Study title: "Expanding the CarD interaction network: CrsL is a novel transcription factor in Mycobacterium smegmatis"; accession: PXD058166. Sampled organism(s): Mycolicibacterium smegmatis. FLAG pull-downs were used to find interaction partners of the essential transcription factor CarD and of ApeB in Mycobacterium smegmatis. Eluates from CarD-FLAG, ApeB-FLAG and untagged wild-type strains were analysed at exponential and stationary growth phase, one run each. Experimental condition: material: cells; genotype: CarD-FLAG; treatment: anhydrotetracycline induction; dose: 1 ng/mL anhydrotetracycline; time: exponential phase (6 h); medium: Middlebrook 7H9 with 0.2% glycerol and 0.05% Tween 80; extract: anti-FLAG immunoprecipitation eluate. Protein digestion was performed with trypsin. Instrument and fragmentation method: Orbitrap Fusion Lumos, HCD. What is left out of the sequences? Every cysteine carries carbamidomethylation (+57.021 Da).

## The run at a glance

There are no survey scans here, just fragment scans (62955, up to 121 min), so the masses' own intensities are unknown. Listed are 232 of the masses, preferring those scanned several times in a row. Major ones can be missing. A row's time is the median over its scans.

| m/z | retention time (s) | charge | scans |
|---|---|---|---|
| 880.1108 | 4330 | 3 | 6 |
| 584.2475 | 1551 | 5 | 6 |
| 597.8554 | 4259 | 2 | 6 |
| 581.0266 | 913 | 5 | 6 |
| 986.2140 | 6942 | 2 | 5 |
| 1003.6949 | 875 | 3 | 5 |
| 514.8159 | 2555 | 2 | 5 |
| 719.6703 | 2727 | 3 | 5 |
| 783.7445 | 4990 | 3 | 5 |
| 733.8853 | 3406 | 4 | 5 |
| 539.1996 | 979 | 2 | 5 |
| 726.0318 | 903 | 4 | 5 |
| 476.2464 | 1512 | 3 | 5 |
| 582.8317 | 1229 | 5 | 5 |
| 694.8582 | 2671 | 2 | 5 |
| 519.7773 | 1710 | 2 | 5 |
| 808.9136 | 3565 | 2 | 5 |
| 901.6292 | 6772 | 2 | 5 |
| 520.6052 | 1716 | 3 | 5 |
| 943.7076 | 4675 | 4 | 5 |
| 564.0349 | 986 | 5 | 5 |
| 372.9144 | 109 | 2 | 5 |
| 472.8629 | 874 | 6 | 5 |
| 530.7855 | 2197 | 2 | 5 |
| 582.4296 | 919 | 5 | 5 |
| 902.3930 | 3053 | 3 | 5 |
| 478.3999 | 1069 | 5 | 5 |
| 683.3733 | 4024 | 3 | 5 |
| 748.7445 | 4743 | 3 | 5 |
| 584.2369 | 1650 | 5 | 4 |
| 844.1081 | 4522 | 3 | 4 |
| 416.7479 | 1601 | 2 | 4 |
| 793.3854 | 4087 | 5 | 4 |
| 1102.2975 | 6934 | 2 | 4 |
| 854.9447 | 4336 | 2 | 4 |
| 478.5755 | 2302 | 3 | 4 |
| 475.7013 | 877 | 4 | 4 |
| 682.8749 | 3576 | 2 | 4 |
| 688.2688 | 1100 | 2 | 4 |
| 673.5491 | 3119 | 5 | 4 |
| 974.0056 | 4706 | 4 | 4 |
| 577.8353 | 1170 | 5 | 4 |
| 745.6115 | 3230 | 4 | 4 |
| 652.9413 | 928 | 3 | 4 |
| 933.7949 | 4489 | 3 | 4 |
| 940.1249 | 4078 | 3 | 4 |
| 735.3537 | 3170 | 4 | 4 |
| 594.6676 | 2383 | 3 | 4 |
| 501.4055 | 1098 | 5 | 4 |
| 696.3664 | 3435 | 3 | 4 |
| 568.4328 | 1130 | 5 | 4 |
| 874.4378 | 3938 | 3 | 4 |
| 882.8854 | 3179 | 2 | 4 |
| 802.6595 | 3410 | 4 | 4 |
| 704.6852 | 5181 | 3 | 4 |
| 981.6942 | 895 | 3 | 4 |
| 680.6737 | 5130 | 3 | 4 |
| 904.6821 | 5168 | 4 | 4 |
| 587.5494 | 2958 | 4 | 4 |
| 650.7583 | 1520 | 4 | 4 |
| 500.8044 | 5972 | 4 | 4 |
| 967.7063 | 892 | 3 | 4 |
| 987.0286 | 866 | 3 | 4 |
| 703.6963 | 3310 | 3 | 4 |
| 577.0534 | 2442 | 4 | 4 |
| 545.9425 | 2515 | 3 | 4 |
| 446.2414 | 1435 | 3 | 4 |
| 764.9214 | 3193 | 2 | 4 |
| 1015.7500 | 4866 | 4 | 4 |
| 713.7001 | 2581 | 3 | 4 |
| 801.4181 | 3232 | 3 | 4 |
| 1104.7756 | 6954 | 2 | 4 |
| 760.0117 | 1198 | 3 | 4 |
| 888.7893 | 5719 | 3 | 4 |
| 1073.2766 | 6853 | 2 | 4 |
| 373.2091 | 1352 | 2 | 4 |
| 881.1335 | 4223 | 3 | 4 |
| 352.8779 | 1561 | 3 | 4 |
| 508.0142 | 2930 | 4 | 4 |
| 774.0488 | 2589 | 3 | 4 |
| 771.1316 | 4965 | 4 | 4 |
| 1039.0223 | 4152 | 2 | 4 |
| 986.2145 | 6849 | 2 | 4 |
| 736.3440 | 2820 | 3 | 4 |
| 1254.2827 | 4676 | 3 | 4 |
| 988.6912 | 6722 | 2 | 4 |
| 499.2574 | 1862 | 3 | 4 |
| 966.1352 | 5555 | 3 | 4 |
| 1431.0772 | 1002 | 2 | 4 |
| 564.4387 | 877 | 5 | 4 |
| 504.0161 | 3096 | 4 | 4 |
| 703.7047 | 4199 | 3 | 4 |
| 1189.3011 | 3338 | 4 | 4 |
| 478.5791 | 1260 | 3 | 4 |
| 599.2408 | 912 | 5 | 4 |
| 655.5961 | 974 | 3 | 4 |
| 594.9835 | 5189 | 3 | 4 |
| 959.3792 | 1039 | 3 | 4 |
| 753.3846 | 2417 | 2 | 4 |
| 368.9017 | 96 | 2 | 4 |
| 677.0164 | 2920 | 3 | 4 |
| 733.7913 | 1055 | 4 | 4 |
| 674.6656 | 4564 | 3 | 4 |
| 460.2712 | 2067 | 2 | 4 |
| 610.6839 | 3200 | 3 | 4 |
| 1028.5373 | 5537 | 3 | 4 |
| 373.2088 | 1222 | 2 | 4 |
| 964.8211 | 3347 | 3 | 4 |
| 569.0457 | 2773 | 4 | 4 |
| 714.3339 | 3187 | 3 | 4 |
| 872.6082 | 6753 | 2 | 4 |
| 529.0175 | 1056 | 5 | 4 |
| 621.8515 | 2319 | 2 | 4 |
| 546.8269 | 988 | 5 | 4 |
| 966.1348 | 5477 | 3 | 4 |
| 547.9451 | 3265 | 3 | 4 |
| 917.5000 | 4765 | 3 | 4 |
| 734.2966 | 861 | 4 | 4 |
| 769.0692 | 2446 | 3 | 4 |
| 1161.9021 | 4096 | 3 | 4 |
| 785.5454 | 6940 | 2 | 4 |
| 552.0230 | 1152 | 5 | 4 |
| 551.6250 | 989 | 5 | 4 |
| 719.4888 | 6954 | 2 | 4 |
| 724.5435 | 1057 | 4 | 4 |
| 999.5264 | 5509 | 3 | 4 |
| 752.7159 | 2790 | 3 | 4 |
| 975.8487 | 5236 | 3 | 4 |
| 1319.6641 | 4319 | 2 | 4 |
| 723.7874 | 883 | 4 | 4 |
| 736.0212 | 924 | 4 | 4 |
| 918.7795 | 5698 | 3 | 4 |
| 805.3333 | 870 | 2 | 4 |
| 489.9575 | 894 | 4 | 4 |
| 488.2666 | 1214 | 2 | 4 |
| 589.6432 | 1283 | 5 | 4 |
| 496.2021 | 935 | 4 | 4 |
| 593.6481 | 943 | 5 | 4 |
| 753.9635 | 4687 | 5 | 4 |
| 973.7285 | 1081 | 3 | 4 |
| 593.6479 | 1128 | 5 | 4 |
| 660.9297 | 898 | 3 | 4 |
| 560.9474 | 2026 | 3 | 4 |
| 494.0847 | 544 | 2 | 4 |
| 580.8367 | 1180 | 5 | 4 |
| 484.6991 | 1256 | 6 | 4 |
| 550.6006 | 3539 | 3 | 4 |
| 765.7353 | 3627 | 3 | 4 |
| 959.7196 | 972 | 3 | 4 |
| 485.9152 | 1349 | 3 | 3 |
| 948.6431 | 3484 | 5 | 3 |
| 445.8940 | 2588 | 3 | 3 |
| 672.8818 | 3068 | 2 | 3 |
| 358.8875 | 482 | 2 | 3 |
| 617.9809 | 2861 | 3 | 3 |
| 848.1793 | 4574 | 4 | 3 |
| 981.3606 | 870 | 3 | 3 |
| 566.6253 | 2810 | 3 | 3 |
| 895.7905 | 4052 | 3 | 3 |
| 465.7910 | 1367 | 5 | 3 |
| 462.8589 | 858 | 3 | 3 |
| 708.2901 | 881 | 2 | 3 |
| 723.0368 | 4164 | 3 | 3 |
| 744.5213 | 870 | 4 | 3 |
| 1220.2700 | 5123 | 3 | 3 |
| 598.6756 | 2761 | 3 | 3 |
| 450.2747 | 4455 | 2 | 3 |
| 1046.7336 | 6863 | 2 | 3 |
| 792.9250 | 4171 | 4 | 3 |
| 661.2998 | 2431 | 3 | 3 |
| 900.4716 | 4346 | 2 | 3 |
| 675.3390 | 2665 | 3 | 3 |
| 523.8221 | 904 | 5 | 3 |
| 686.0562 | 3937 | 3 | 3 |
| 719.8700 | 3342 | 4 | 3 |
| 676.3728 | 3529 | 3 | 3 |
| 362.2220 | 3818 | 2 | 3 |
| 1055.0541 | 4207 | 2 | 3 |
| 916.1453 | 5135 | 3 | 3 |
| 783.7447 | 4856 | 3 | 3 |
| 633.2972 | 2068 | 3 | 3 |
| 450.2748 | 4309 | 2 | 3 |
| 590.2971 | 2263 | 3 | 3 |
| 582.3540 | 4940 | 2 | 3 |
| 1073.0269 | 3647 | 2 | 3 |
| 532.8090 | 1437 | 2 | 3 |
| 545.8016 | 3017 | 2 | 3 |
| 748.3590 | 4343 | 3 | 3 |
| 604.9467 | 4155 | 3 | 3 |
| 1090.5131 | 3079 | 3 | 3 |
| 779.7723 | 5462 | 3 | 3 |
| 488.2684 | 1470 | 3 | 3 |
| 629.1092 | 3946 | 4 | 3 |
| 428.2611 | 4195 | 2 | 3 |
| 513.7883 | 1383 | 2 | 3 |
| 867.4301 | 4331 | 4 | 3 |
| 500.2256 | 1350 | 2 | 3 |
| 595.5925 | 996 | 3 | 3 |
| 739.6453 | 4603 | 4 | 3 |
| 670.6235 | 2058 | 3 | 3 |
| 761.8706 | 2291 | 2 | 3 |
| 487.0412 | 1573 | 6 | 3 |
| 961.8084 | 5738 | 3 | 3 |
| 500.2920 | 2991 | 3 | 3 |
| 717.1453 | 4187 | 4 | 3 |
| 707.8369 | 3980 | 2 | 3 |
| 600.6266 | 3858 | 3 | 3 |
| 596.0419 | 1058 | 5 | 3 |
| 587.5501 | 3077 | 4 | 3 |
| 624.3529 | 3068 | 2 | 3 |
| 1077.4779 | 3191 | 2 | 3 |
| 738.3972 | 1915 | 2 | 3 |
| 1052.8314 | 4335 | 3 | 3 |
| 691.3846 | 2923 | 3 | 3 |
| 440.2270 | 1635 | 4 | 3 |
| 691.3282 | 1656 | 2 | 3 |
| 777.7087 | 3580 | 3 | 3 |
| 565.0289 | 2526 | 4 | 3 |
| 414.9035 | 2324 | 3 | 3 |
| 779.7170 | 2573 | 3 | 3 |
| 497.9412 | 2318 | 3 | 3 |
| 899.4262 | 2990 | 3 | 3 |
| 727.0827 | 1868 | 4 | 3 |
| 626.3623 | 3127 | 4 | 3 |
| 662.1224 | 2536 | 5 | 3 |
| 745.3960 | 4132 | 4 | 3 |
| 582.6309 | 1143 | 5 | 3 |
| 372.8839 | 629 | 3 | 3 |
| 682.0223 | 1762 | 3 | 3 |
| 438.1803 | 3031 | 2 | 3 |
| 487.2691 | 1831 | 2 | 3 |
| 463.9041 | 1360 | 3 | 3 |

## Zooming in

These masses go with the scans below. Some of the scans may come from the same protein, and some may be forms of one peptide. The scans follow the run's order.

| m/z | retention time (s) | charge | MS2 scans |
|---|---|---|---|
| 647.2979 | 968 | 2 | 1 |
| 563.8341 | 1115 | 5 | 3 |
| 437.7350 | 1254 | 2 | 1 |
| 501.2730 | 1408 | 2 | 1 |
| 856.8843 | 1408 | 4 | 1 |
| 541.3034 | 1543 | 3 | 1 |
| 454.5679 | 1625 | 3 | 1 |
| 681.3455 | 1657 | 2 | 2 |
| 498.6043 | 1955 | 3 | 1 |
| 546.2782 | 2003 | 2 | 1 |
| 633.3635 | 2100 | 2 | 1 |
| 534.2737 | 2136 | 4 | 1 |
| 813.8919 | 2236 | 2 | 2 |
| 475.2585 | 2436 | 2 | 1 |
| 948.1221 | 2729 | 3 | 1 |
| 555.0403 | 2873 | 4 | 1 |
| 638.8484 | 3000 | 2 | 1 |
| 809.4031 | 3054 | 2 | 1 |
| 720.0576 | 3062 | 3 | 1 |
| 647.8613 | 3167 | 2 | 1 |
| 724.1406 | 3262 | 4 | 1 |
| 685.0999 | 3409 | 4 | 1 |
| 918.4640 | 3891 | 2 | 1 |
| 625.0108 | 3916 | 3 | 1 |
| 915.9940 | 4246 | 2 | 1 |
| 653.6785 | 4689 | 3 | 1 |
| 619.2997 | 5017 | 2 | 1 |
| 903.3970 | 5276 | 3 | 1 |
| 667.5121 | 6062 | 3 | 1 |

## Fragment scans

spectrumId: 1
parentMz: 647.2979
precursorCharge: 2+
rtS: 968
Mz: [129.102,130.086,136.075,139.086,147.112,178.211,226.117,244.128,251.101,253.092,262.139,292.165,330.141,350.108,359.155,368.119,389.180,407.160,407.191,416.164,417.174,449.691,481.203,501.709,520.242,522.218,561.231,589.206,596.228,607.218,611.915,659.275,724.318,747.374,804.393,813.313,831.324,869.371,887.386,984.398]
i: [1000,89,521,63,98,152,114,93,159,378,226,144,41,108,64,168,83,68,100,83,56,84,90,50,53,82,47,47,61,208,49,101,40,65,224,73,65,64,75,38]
Marked peaks: none
Hits: no confident match

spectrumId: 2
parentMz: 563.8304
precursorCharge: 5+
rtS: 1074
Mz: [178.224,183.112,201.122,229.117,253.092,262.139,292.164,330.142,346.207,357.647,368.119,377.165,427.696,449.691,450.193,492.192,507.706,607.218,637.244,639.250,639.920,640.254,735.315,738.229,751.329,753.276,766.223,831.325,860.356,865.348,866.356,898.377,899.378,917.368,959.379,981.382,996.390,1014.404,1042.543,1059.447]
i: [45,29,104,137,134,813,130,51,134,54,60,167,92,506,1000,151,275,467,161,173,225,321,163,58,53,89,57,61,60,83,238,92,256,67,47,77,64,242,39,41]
Marked peaks: none
Hits: none found

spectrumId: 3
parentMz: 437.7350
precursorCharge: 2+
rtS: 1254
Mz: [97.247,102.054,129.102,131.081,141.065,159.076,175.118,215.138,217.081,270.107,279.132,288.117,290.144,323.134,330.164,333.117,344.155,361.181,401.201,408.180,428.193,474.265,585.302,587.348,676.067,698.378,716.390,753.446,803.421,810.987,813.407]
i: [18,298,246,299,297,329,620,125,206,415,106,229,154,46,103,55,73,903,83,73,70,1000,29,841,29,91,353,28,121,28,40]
Marked peaks: y1 +R = 175.118 | y2 +D = 290.144 | y3 +A = 361.181 | y4 +L = 474.265 | y5 +L = 587.348 | y6 +E = 716.390 | y7 +S = 803.421 | b2 +AS = 159.076 | b3 +E = 288.117 | b4 +L = 401.201 | y3-NH3 = 344.155 | y6-H2O = 698.378 | b2-H2O = 141.065 | b3-H2O = 270.107 | a2 = 131.081 | internal SE = 217.081 | internal SEL = 330.164 | imm. E = 102.054
Hits:
1) ASELLADR (99%)
From: DNA topoisomerase 1 (topA, A0R5D9)

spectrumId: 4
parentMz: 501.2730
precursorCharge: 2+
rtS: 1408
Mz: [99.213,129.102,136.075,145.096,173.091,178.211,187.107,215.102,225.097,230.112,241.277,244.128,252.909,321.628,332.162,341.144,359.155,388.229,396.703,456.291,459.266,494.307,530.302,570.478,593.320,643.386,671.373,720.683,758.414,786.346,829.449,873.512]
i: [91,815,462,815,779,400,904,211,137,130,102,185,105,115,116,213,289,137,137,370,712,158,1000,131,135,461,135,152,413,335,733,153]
Marked peaks: y4 = 388.229 | y5 +A = 459.266 | y6 +A = 530.302 | y7 +L = 643.386 | y8 +D = 758.414 | y9 +A = 829.449 | b2 +TA = 173.091 | b3 +A = 244.128 | b4 +D = 359.155 | b4-H2O = 341.144 | a2 = 145.096
Hits:
1) TAADLAAAAAR (99%)
From: SalK (MSMEG_3253, A0QXC6)

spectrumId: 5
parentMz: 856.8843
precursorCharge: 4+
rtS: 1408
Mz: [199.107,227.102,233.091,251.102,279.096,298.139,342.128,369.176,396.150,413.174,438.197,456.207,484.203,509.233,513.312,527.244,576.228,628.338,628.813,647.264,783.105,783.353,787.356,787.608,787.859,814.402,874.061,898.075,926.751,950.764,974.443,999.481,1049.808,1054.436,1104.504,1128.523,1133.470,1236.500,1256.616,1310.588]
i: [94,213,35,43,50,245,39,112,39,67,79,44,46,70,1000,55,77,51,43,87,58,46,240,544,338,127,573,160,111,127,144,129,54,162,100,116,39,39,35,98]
Marked peaks: none
Hits: unidentified

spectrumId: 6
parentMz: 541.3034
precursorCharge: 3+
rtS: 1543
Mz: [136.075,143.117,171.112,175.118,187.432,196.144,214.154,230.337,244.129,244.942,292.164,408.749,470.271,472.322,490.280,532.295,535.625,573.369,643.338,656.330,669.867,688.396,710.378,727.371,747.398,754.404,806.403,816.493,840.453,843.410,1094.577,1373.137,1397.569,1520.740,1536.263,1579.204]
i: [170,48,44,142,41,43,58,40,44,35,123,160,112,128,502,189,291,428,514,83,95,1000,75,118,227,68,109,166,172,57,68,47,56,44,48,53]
Marked peaks: y1 +R = 175.118 | y4 +ALL = 472.322 | y5 +T = 573.369 | y6 +D = 688.396 | y7 +K = 816.493 | y7++ = 408.749 | y8++ +Y = 490.280 | y9 +D = 1094.577 | y13++ = 747.398 | b6 = 643.338 | b7 +Y = 806.403 | y12-NH3++ = 710.378 | parent-NH3+++ = 535.625 | internal KD = 244.129 | internal YK = 292.164 | imm. Y = 136.075
Hits:
1) KGQTIDYKDTALLR (99%)
From: Small ribosomal subunit protein bS18B (rpsR2, A0R7F7)

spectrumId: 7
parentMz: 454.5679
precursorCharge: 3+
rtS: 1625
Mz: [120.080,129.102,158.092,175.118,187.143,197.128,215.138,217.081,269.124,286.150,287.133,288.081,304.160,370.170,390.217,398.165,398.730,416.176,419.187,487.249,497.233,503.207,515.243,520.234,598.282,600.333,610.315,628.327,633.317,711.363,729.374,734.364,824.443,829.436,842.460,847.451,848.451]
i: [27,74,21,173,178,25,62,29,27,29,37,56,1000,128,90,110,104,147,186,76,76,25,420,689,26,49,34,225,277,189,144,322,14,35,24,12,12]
Marked peaks: y1 +R = 175.118 | y2 +E = 304.160 | y3 +D = 419.187 | y4 +T = 520.234 | y5 +I = 633.317 | y6 +T = 734.364 | y7 +L = 847.451 | b4 = 416.176 | b5 +V = 515.243 | b6 +L = 628.327 | b7 +T = 729.374 | b8 +I = 842.460 | y1-NH3 = 158.092 | y2-H2O = 286.150 | y2-NH3 = 287.133 | y4-NH3 = 503.207 | y7-H2O = 829.436 | b4-H2O = 398.165 | b5-H2O = 497.233 | b6-H2O = 610.315 | b7-H2O = 711.363 | b8-H2O = 824.443 | a5 = 487.249 | a6 = 600.333 | internal LT-CO = 187.143 | internal LT-H2O = 197.128 | internal LT = 215.138 | internal TD = 217.081 | internal GDD = 288.081 | y7 M+1 = 848.451
Hits:
1) KGDDVLTITDER (99%)
From: DNA topoisomerase 1 (topA, A0R5D9)

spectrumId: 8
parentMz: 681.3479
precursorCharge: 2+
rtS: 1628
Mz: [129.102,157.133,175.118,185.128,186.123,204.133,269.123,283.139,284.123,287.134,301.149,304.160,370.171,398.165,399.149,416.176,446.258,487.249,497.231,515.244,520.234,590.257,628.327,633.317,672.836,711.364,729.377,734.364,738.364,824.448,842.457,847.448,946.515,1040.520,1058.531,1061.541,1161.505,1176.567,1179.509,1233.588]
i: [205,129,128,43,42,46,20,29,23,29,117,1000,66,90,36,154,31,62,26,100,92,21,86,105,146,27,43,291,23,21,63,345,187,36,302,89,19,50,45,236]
Same neutral mass as scan 7, in a different charge state and at about the same time. Shared peaks include that scan's b7, b8, y1, y2, y4, y5, y6 and y7.
Marked peaks: y1 +R = 175.118 | y2 +E = 304.160 | y4 +TD = 520.234 | y5 +I = 633.317 | y6 +T = 734.364 | y7 +L = 847.448 | y8 +V = 946.515 | y9 +D = 1061.541 | y10 +D = 1176.567 | y11 +G = 1233.588 | b2 +KG = 186.123 | b3 +D = 301.149 | b4 +D = 416.176 | b5 +V = 515.244 | b6 +L = 628.327 | b7 +T = 729.377 | b8 +I = 842.457 | b10 +TD = 1058.531 | y2-NH3 = 287.134 | b3-H2O = 283.139 | b3-NH3 = 284.123 | b4-H2O = 398.165 | b4-NH3 = 399.149 | b5-H2O = 497.231 | b7-H2O = 711.364 | b8-H2O = 824.448 | b10-H2O = 1040.520 | a5 = 487.249 | parent-NH3++ = 672.836
Hits:
1) KGDDVLTITDER (99%)
From: DNA topoisomerase 1 (topA, A0R5D9)

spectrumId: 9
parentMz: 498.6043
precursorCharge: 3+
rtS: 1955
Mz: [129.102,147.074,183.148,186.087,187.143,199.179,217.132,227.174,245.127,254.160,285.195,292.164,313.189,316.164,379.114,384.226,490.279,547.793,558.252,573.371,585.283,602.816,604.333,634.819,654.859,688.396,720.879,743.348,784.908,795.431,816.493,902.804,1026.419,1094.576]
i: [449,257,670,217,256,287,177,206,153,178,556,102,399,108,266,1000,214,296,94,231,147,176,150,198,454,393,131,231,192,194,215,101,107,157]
Against scan 6, the neutral mass is about 128.10 Da lighter. Shared peaks include scan 6's y5, y6, y7, y8++ and y9.
Marked peaks: y5 = 573.371 | y6 +D = 688.396 | y7 +K = 816.493 | y8++ +Y = 490.279 | y9 +D = 1094.576 | y9++ = 547.793 | y10++ +I = 604.333 | y11++ +T = 654.859 | b2 +GQ = 186.087
Hits:
1) GQTIDYKDTALLR (99%)
From: Small ribosomal subunit protein bS18B (rpsR2, A0R7F7)

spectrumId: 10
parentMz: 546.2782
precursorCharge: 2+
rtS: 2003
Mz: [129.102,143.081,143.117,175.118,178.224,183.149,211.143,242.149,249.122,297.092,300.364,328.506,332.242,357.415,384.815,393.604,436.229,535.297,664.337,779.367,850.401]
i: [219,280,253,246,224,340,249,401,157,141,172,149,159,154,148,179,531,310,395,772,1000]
Marked peaks: y1 +R = 175.118 | y4 +FGG = 436.229 | y5 +V = 535.297 | y6 +E = 664.337 | y7 +D = 779.367 | y8 +A = 850.401 | b2 +AA = 143.081 | b3 +V = 242.149
Hits:
1) AAVADEVFGGR (99%)
From: Diglucosylglycerate octanoyltransferase (octT, A0R109)

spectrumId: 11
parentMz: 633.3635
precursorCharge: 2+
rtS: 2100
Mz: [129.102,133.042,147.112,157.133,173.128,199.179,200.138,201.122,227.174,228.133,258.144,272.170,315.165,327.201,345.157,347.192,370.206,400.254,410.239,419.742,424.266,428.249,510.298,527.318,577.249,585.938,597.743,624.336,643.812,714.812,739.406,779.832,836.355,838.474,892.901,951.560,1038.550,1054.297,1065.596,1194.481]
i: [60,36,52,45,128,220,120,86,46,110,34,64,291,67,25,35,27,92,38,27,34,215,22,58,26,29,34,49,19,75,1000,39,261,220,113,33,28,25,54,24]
Marked peaks: y7 = 739.406 | y7++ = 370.206 | y8 +V = 838.474 | y8++ = 419.742 | y9 +I = 951.560 | y10 +N = 1065.596 | b2 +TV = 201.122 | b3 +N = 315.165 | b4 +I = 428.249 | b5 +V = 527.318 | y6-H2O = 624.336 | b4-H2O = 410.239 | a2 = 173.128 | a4 = 400.254 | internal NI-CO = 200.138 | internal NI = 228.133 | internal VNI = 327.201 | internal PVAR = 424.266
Hits:
1) TVNIVPVARPEA (90%)
From: Large ribosomal subunit protein bL27 (rpmA, A0R150)

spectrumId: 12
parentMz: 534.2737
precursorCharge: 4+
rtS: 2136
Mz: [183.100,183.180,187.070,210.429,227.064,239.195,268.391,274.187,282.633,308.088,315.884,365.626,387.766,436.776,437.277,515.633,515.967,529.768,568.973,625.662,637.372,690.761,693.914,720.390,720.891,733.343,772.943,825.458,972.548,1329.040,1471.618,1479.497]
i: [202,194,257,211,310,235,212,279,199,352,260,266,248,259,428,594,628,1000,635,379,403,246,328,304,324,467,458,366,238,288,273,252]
Marked peaks: y7++ = 436.776 | y11++ = 637.372 | y12++ +L = 693.914 | y14++ +GT = 772.943 | y14+++ = 515.633 | y15+++ +C = 568.973 | b2-NH3 = 227.064 | parent-H2O++++ = 529.768 | y14+++ M+1 = 515.967
Hits:
1) QDGECGTLSKGELKELLEK (90%)
From: Filaggrin-2 (FLG2, Q5D862, Homo sapiens), a common contaminant

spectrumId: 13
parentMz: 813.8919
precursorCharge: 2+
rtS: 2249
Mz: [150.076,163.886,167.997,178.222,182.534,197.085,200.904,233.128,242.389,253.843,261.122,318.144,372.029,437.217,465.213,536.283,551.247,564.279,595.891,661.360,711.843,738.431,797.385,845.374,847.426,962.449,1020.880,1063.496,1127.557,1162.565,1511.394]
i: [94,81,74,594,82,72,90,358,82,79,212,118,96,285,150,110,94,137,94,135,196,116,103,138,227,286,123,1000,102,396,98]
Marked peaks: y6 = 661.360 | y8 +GE = 847.426 | y9 +D = 962.449 | y10 +T = 1063.496 | y11 +V = 1162.565 | y13++ +PY = 711.843 | b4 = 465.213 | b5 +V = 564.279 | a4 = 437.217 | a5 = 536.283 | internal PY-CO = 233.128 | internal PY = 261.122 | internal GPY = 318.144
Hits:
1) FGPYVTDGETNASLR (90%)
From: DNA topoisomerase 1 (topA, A0R5D9)

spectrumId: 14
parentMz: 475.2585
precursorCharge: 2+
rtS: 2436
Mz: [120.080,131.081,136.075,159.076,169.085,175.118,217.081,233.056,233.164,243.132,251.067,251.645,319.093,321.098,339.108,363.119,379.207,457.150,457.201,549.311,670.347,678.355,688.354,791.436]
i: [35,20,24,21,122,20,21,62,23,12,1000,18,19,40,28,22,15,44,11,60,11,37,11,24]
Marked peaks: y1 +R = 175.118 | y3 +GF = 379.207 | y5 +GL = 549.311 | y6 +E = 678.355 | y7 +L = 791.436 | b2 +SA = 159.076 | a2 = 131.081 | imm. F = 120.080
Hits:
1) SALEGLGFR (90%)
From: SalK (MSMEG_3253, A0QXC6)

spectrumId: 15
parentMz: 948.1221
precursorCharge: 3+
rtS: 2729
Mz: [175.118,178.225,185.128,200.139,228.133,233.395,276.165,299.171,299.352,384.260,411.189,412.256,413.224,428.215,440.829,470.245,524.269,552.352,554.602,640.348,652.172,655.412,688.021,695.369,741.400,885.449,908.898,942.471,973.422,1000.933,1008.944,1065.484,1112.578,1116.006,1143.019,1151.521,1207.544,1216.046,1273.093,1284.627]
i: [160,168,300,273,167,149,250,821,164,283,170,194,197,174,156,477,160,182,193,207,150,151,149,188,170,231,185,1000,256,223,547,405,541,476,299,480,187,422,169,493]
Marked peaks: y1 +R = 175.118 | y2 +T = 276.165 | y3 +H = 413.224 | y4 +G = 470.245 | y6 +GL = 640.348 | y7 +T = 741.400 | y9 +GS = 885.449 | y10 +G = 942.471 | y12 +GL = 1112.578 | y14 +GD = 1284.627 | y19++ = 908.898 | y20++ +E = 973.422 | y21++ +A = 1008.944 | y22++ +L = 1065.484 | y23++ +T = 1116.006 | y24++ +A = 1151.521 | y25++ +E = 1216.046 | b2 +LA = 185.128 | b3 +N = 299.171 | b4 +L = 412.256 | y24-NH3++ = 1143.019 | y25-NH3++ = 1207.544 | b5-NH3 = 524.269 | b7-H2O = 695.369 | a4 = 384.260 | internal NL-CO = 200.139 | internal NL = 228.133 | internal ANLE = 428.215
Hits:
1) LANLEATLAETDSNDGDGLGGSTGLGHTR (99%)
From: Glutamine--fructose-6-phosphate aminotransferase [isomerizing] (glmS, O68956)

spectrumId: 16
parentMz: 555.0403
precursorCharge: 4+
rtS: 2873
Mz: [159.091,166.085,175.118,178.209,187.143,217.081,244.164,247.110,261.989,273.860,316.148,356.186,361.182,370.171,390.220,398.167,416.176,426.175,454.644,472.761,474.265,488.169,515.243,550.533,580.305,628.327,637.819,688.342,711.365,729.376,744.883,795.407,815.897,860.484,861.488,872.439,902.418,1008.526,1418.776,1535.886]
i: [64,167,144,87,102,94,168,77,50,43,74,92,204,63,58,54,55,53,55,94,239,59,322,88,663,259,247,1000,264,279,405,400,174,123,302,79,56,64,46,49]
Against scan 7, the neutral mass is about 855.45 Da heavier. The peaks in common include scan 7's b4, b5, b6, b7 and y1.
Marked peaks: y1 +R = 175.118 | y3 +AD = 361.182 | y4 +L = 474.265 | y10++ = 580.305 | y11++ +D = 637.819 | y12++ +T = 688.342 | y13++ +I = 744.883 | y14++ +T = 795.407 | b4 = 416.176 | b5 +V = 515.243 | b6 +L = 628.327 | b7 +T = 729.376 | b15++ = 815.897 | b16++ +L = 872.439 | b4-H2O = 398.167 | b7-H2O = 711.365 | b7-H2O++ = 356.186 | parent-H2O++++ = 550.533 | internal TD = 217.081
Hits:
1) KGDDVLTITDERASELLADR (99%)
From: DNA topoisomerase 1 (topA, A0R5D9)

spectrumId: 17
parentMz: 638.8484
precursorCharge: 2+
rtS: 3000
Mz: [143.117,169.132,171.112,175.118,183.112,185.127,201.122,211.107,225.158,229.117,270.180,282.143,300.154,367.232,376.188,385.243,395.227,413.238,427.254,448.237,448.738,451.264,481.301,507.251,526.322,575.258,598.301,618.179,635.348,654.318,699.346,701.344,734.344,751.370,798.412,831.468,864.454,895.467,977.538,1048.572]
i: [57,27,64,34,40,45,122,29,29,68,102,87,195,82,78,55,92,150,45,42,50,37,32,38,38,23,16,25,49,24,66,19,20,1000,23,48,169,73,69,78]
Marked peaks: y1 +R = 175.118 | y5 = 507.251 | y6 +F = 654.318 | y7 +P = 751.370 | y7++ = 376.188 | y8 +L = 864.454 | y9 +L = 977.538 | y10 +A = 1048.572 | b2 +EV = 229.117 | b3 +A = 300.154 | b4 +L = 413.238 | b5 +L = 526.322 | y7-NH3 = 734.344 | b2-H2O = 211.107 | b3-H2O = 282.143 | b4-H2O = 395.227 | a2 = 201.122 | a4 = 385.243 | internal AL = 185.127
Hits:
1) EVALLPFGSSTR (99%)
From: Small ribosomal subunit protein bS18B (rpsR2, A0R7F7)
Probably mixed in: GLVVSSDDDEPVTM[+15.9949]YLR, 3+, precursor 637.97. Ions: b2 = 171.112 | b3 = 270.180 | y3 = 451.264 | y4 = 598.301 | y5 = 699.346 | y6 = 798.412 | y7 = 895.467

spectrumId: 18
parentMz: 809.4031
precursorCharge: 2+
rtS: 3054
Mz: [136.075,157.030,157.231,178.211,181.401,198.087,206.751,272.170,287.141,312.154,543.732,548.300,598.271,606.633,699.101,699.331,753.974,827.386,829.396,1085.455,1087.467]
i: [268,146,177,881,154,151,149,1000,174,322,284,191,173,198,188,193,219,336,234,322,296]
Marked peaks: none
Hits: none found

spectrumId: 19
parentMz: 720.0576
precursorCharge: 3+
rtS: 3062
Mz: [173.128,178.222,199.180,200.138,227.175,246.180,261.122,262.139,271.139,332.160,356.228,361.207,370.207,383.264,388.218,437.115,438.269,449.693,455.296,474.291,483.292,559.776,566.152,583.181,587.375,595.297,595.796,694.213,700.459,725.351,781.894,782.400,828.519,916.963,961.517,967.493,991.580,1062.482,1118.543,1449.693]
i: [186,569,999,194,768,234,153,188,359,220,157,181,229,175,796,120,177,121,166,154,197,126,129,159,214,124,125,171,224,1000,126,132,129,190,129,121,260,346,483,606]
Marked peaks: y4 = 388.218 | y10 = 1118.543 | y10++ = 559.776 | y11++ +A = 595.297 | y13 +PY = 1449.693 | y13++ = 725.351 | y14++ +I = 781.894 | y17++ +GVN = 916.963 | b2 +LI = 227.175 | b4 +VG = 383.264 | y4-H2O = 370.207 | a2 = 199.180 | internal PY = 261.122 | internal GVN = 271.139 | internal PYA = 332.160 | y11++ M+1 = 595.796 | y14++ M+1 = 782.400
Hits:
1) LIVGVNIPYAPNEFKDPSGK (90%)
From: ABC-type amino acid transport system, secreted component (MSMEG_3235, A0QXB0)
Probably mixed in: CEM[+15.9949]EQQSQEYQILLDVK, 3+, precursor 719.67. Ions: y2 = 246.180 | y3 = 361.207 | b3 = 437.115 | y4 = 474.291 | y5 = 587.375 | b5 = 694.213 | y6 = 700.459 | y7 = 828.519 | y8 = 991.580

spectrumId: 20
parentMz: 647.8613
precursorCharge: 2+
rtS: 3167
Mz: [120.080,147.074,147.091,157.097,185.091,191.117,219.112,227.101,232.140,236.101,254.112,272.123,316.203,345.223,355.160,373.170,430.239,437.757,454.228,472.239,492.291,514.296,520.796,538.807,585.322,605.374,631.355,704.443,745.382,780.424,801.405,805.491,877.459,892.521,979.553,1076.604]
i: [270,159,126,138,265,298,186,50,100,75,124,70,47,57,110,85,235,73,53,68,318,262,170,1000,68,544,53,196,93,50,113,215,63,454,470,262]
Marked peaks: y2 +GR = 232.140 | y3 +L = 345.223 | y4 +F = 492.291 | y5 +L = 605.374 | y6 +V = 704.443 | y7 +T = 805.491 | y8 +S = 892.521 | y9 +S = 979.553 | y10 +P = 1076.604 | y10++ = 538.807 | b2 +FA = 219.112 | y8-H2O++ = 437.757 | a2 = 191.117 | internal PS-CO = 157.097 | internal PS = 185.091 | internal PSS-H2O = 254.112 | internal PSS = 272.123 | internal PSST = 373.170 | internal PSSTV = 472.239 | internal PSSTVL = 585.322 | imm. F = 120.080
Hits:
1) FAPSSTVLFLGR (99%)
From: Glutamine--fructose-6-phosphate aminotransferase [isomerizing] (glmS, O68956)

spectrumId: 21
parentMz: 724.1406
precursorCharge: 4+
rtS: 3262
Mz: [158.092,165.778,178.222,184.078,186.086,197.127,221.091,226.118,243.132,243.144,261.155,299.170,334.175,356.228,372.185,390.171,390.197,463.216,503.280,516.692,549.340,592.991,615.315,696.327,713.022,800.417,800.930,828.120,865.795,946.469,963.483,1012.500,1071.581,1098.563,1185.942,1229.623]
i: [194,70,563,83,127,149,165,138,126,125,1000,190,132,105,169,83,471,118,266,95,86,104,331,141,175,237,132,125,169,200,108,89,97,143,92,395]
Marked peaks: y6 = 696.327 | y8 +HI = 946.469 | y11 +PSV = 1229.623 | y11++ = 615.315 | y15++ = 800.417 | y24+++ = 865.795 | b2 +NA = 186.086 | b3 +I = 299.170 | b10 = 1098.563 | a2 = 158.092
Hits:
1) NAIDFNRPGIPVVASLPSVHIAETYGR (90%)
From: Diglucosylglycerate octanoyltransferase (octT, A0R109)

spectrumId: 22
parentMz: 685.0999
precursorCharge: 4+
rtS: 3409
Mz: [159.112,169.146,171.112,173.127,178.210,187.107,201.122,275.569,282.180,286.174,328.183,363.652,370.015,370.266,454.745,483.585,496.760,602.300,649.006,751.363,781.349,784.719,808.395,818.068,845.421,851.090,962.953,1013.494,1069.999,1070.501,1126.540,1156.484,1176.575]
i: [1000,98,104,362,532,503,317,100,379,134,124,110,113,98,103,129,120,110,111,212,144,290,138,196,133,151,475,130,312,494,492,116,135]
Marked peaks: y16++ = 962.953 | y18++ +DV = 1069.999 | y19++ +I = 1126.540 | y19+++ = 751.363 | y21+++ +TV = 818.068 | y22+++ +V = 851.090 | b2 +SV = 187.107 | b3 +V = 286.174 | a2 = 159.112 | internal VT-CO = 173.127 | internal VT = 201.122 | internal VID = 328.183 | y18++ M+1 = 1070.501
Hits:
1) SVVTVIDVFYKYTKQDGECGTLSK (60%)
2) none of these (40%)
From: Filaggrin-2 (FLG2, Q5D862, Homo sapiens), a common contaminant, if the peptide is right

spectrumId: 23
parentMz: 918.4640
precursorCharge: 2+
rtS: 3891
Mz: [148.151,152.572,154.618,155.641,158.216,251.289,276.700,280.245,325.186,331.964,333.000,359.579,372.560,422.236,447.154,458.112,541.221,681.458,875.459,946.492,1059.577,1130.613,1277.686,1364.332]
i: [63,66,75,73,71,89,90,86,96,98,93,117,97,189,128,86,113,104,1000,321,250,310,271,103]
Marked peaks: y4 = 422.236 | y9 = 875.459 | y10 +A = 946.492 | y11 +L = 1059.577 | y12 +A = 1130.613 | y13 +F = 1277.686 | b6-H2O = 541.221 | internal PGAV = 325.186
Hits:
1) GGDDTLFALAPGAVEFGAK (90%)
From: Large ribosomal subunit protein bL27 (rpmA, A0R150)

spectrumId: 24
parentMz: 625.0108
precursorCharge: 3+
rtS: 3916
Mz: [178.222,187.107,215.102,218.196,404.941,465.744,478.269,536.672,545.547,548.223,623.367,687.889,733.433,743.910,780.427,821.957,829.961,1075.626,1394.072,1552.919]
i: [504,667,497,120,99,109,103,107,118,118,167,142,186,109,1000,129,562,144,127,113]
Marked peaks: none
Hits: not identified

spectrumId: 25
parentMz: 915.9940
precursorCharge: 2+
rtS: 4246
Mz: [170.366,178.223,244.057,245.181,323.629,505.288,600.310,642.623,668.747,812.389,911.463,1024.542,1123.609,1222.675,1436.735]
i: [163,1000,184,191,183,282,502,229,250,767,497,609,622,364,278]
Marked peaks: y4 = 600.310 | y6 +PD = 812.389 | y7 +V = 911.463 | y8 +L = 1024.542 | y9 +V = 1123.609 | y10 +V = 1222.675
Hits:
1) LAGFGYVVLVPDVYYR (90%)
From: Hydrolase (MSMEG_2669, A0QVR8)

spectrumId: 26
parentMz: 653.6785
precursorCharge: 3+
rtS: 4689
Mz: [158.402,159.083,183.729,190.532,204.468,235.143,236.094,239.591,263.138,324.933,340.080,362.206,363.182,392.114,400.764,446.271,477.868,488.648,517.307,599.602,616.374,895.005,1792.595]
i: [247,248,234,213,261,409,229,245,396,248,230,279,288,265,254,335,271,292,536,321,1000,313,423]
Marked peaks: y4 = 446.271 | y5 +A = 517.307 | y6 +V = 616.374 | b2 +VY = 263.138 | b3 +V = 362.206 | a2 = 235.143
Hits:
1) VYVLESVYDQFVAATVR (90%)
From: Aldehyde dehydrogenase (MSMEG_0889, A0QQV4)

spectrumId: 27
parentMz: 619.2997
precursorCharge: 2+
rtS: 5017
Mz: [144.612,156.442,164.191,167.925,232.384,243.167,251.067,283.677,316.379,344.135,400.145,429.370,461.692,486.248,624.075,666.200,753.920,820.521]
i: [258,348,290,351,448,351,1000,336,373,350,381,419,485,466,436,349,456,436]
Marked peaks: none
Hits: none found

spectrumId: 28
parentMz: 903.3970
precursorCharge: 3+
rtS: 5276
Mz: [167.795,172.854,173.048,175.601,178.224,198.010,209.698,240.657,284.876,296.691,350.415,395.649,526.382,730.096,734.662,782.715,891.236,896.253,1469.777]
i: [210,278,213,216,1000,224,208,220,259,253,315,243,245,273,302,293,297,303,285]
Marked peaks: none
Hits: unidentified

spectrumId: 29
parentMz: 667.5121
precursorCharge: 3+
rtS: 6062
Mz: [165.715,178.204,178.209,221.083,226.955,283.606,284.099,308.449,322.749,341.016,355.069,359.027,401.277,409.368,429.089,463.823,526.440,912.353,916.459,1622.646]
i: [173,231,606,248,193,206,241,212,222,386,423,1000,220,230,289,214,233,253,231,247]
Marked peaks: none
Hits: no reliable match

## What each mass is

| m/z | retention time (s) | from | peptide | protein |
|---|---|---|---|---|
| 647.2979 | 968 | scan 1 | unknown | - |
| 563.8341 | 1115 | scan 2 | unknown | - |
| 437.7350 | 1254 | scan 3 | ASELLADR | topA |
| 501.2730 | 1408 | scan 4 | TAADLAAAAAR | SalK (A0QXC6) |
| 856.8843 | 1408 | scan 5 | unknown | - |
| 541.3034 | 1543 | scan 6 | KGQTIDYKDTALLR | rpsR2 |
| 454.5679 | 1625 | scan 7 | KGDDVLTITDER | topA |
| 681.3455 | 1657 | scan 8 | KGDDVLTITDER | topA |
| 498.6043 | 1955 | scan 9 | GQTIDYKDTALLR | rpsR2 |
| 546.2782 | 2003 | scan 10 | AAVADEVFGGR | octT |
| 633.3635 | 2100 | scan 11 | TVNIVPVARPEA | rpmA |
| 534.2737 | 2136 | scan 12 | QDGECGTLSKGELKELLEK | FLG2 of Homo sapiens, a contaminant |
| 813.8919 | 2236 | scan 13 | FGPYVTDGETNASLR | topA |
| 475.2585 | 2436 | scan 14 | SALEGLGFR | SalK (A0QXC6) |
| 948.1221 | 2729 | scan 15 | LANLEATLAETDSNDGDGLGGSTGLGHTR | glmS |
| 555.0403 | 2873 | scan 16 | KGDDVLTITDERASELLADR | topA |
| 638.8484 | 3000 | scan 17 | EVALLPFGSSTR | rpsR2 |
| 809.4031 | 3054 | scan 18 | unknown | - |
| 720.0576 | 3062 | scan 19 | LIVGVNIPYAPNEFKDPSGK | ABC-type amino acid transport system, secreted component (A0QXB0) |
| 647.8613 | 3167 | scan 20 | FAPSSTVLFLGR | glmS |
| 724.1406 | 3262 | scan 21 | NAIDFNRPGIPVVASLPSVHIAETYGR | octT |
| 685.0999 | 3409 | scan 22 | SVVTVIDVFYKYTKQDGECGTLSK (uncertain) | FLG2 of Homo sapiens, a contaminant, if the peptide is right |
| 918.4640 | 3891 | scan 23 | GGDDTLFALAPGAVEFGAK | rpmA |
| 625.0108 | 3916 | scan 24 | unknown | - |
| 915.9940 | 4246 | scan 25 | LAGFGYVVLVPDVYYR | Hydrolase (A0QVR8) |
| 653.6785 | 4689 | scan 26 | VYVLESVYDQFVAATVR | Aldehyde dehydrogenase (A0QQV4) |
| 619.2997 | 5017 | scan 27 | unknown | - |
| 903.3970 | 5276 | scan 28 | unknown | - |
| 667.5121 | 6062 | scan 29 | unknown | - |

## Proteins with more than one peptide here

- Scans 3, 7, 8, 13 and 16: 4 peptides of DNA topoisomerase 1 (topA, A0R5D9). These scans cover residues 873-907 of its 936 residues.
- Scans 4 and 14: 2 peptides of SalK (MSMEG_3253, A0QXC6). These scans cover residues 30-38 and 113-123 of its 295 residues.
- Scans 6, 9 and 17: 3 peptides of Small ribosomal subunit protein bS18B (rpsR2, A0R7F7). These scans cover residues 26-39 and 73-84 of its 84 residues.
- Scans 10 and 21: 2 peptides of Diglucosylglycerate octanoyltransferase (octT, A0R109). These scans cover residues 152-178 and 206-216 of its 252 residues.
- Scans 11 and 23: 2 peptides of Large ribosomal subunit protein bL27 (rpmA, A0R150). These scans cover residues 54-72 and 77-88 of its 88 residues.
- Scans 15 and 20: 2 peptides of Glutamine--fructose-6-phosphate aminotransferase [isomerizing] (glmS, O68956). These scans cover residues 52-80 and 477-488 of its 628 residues.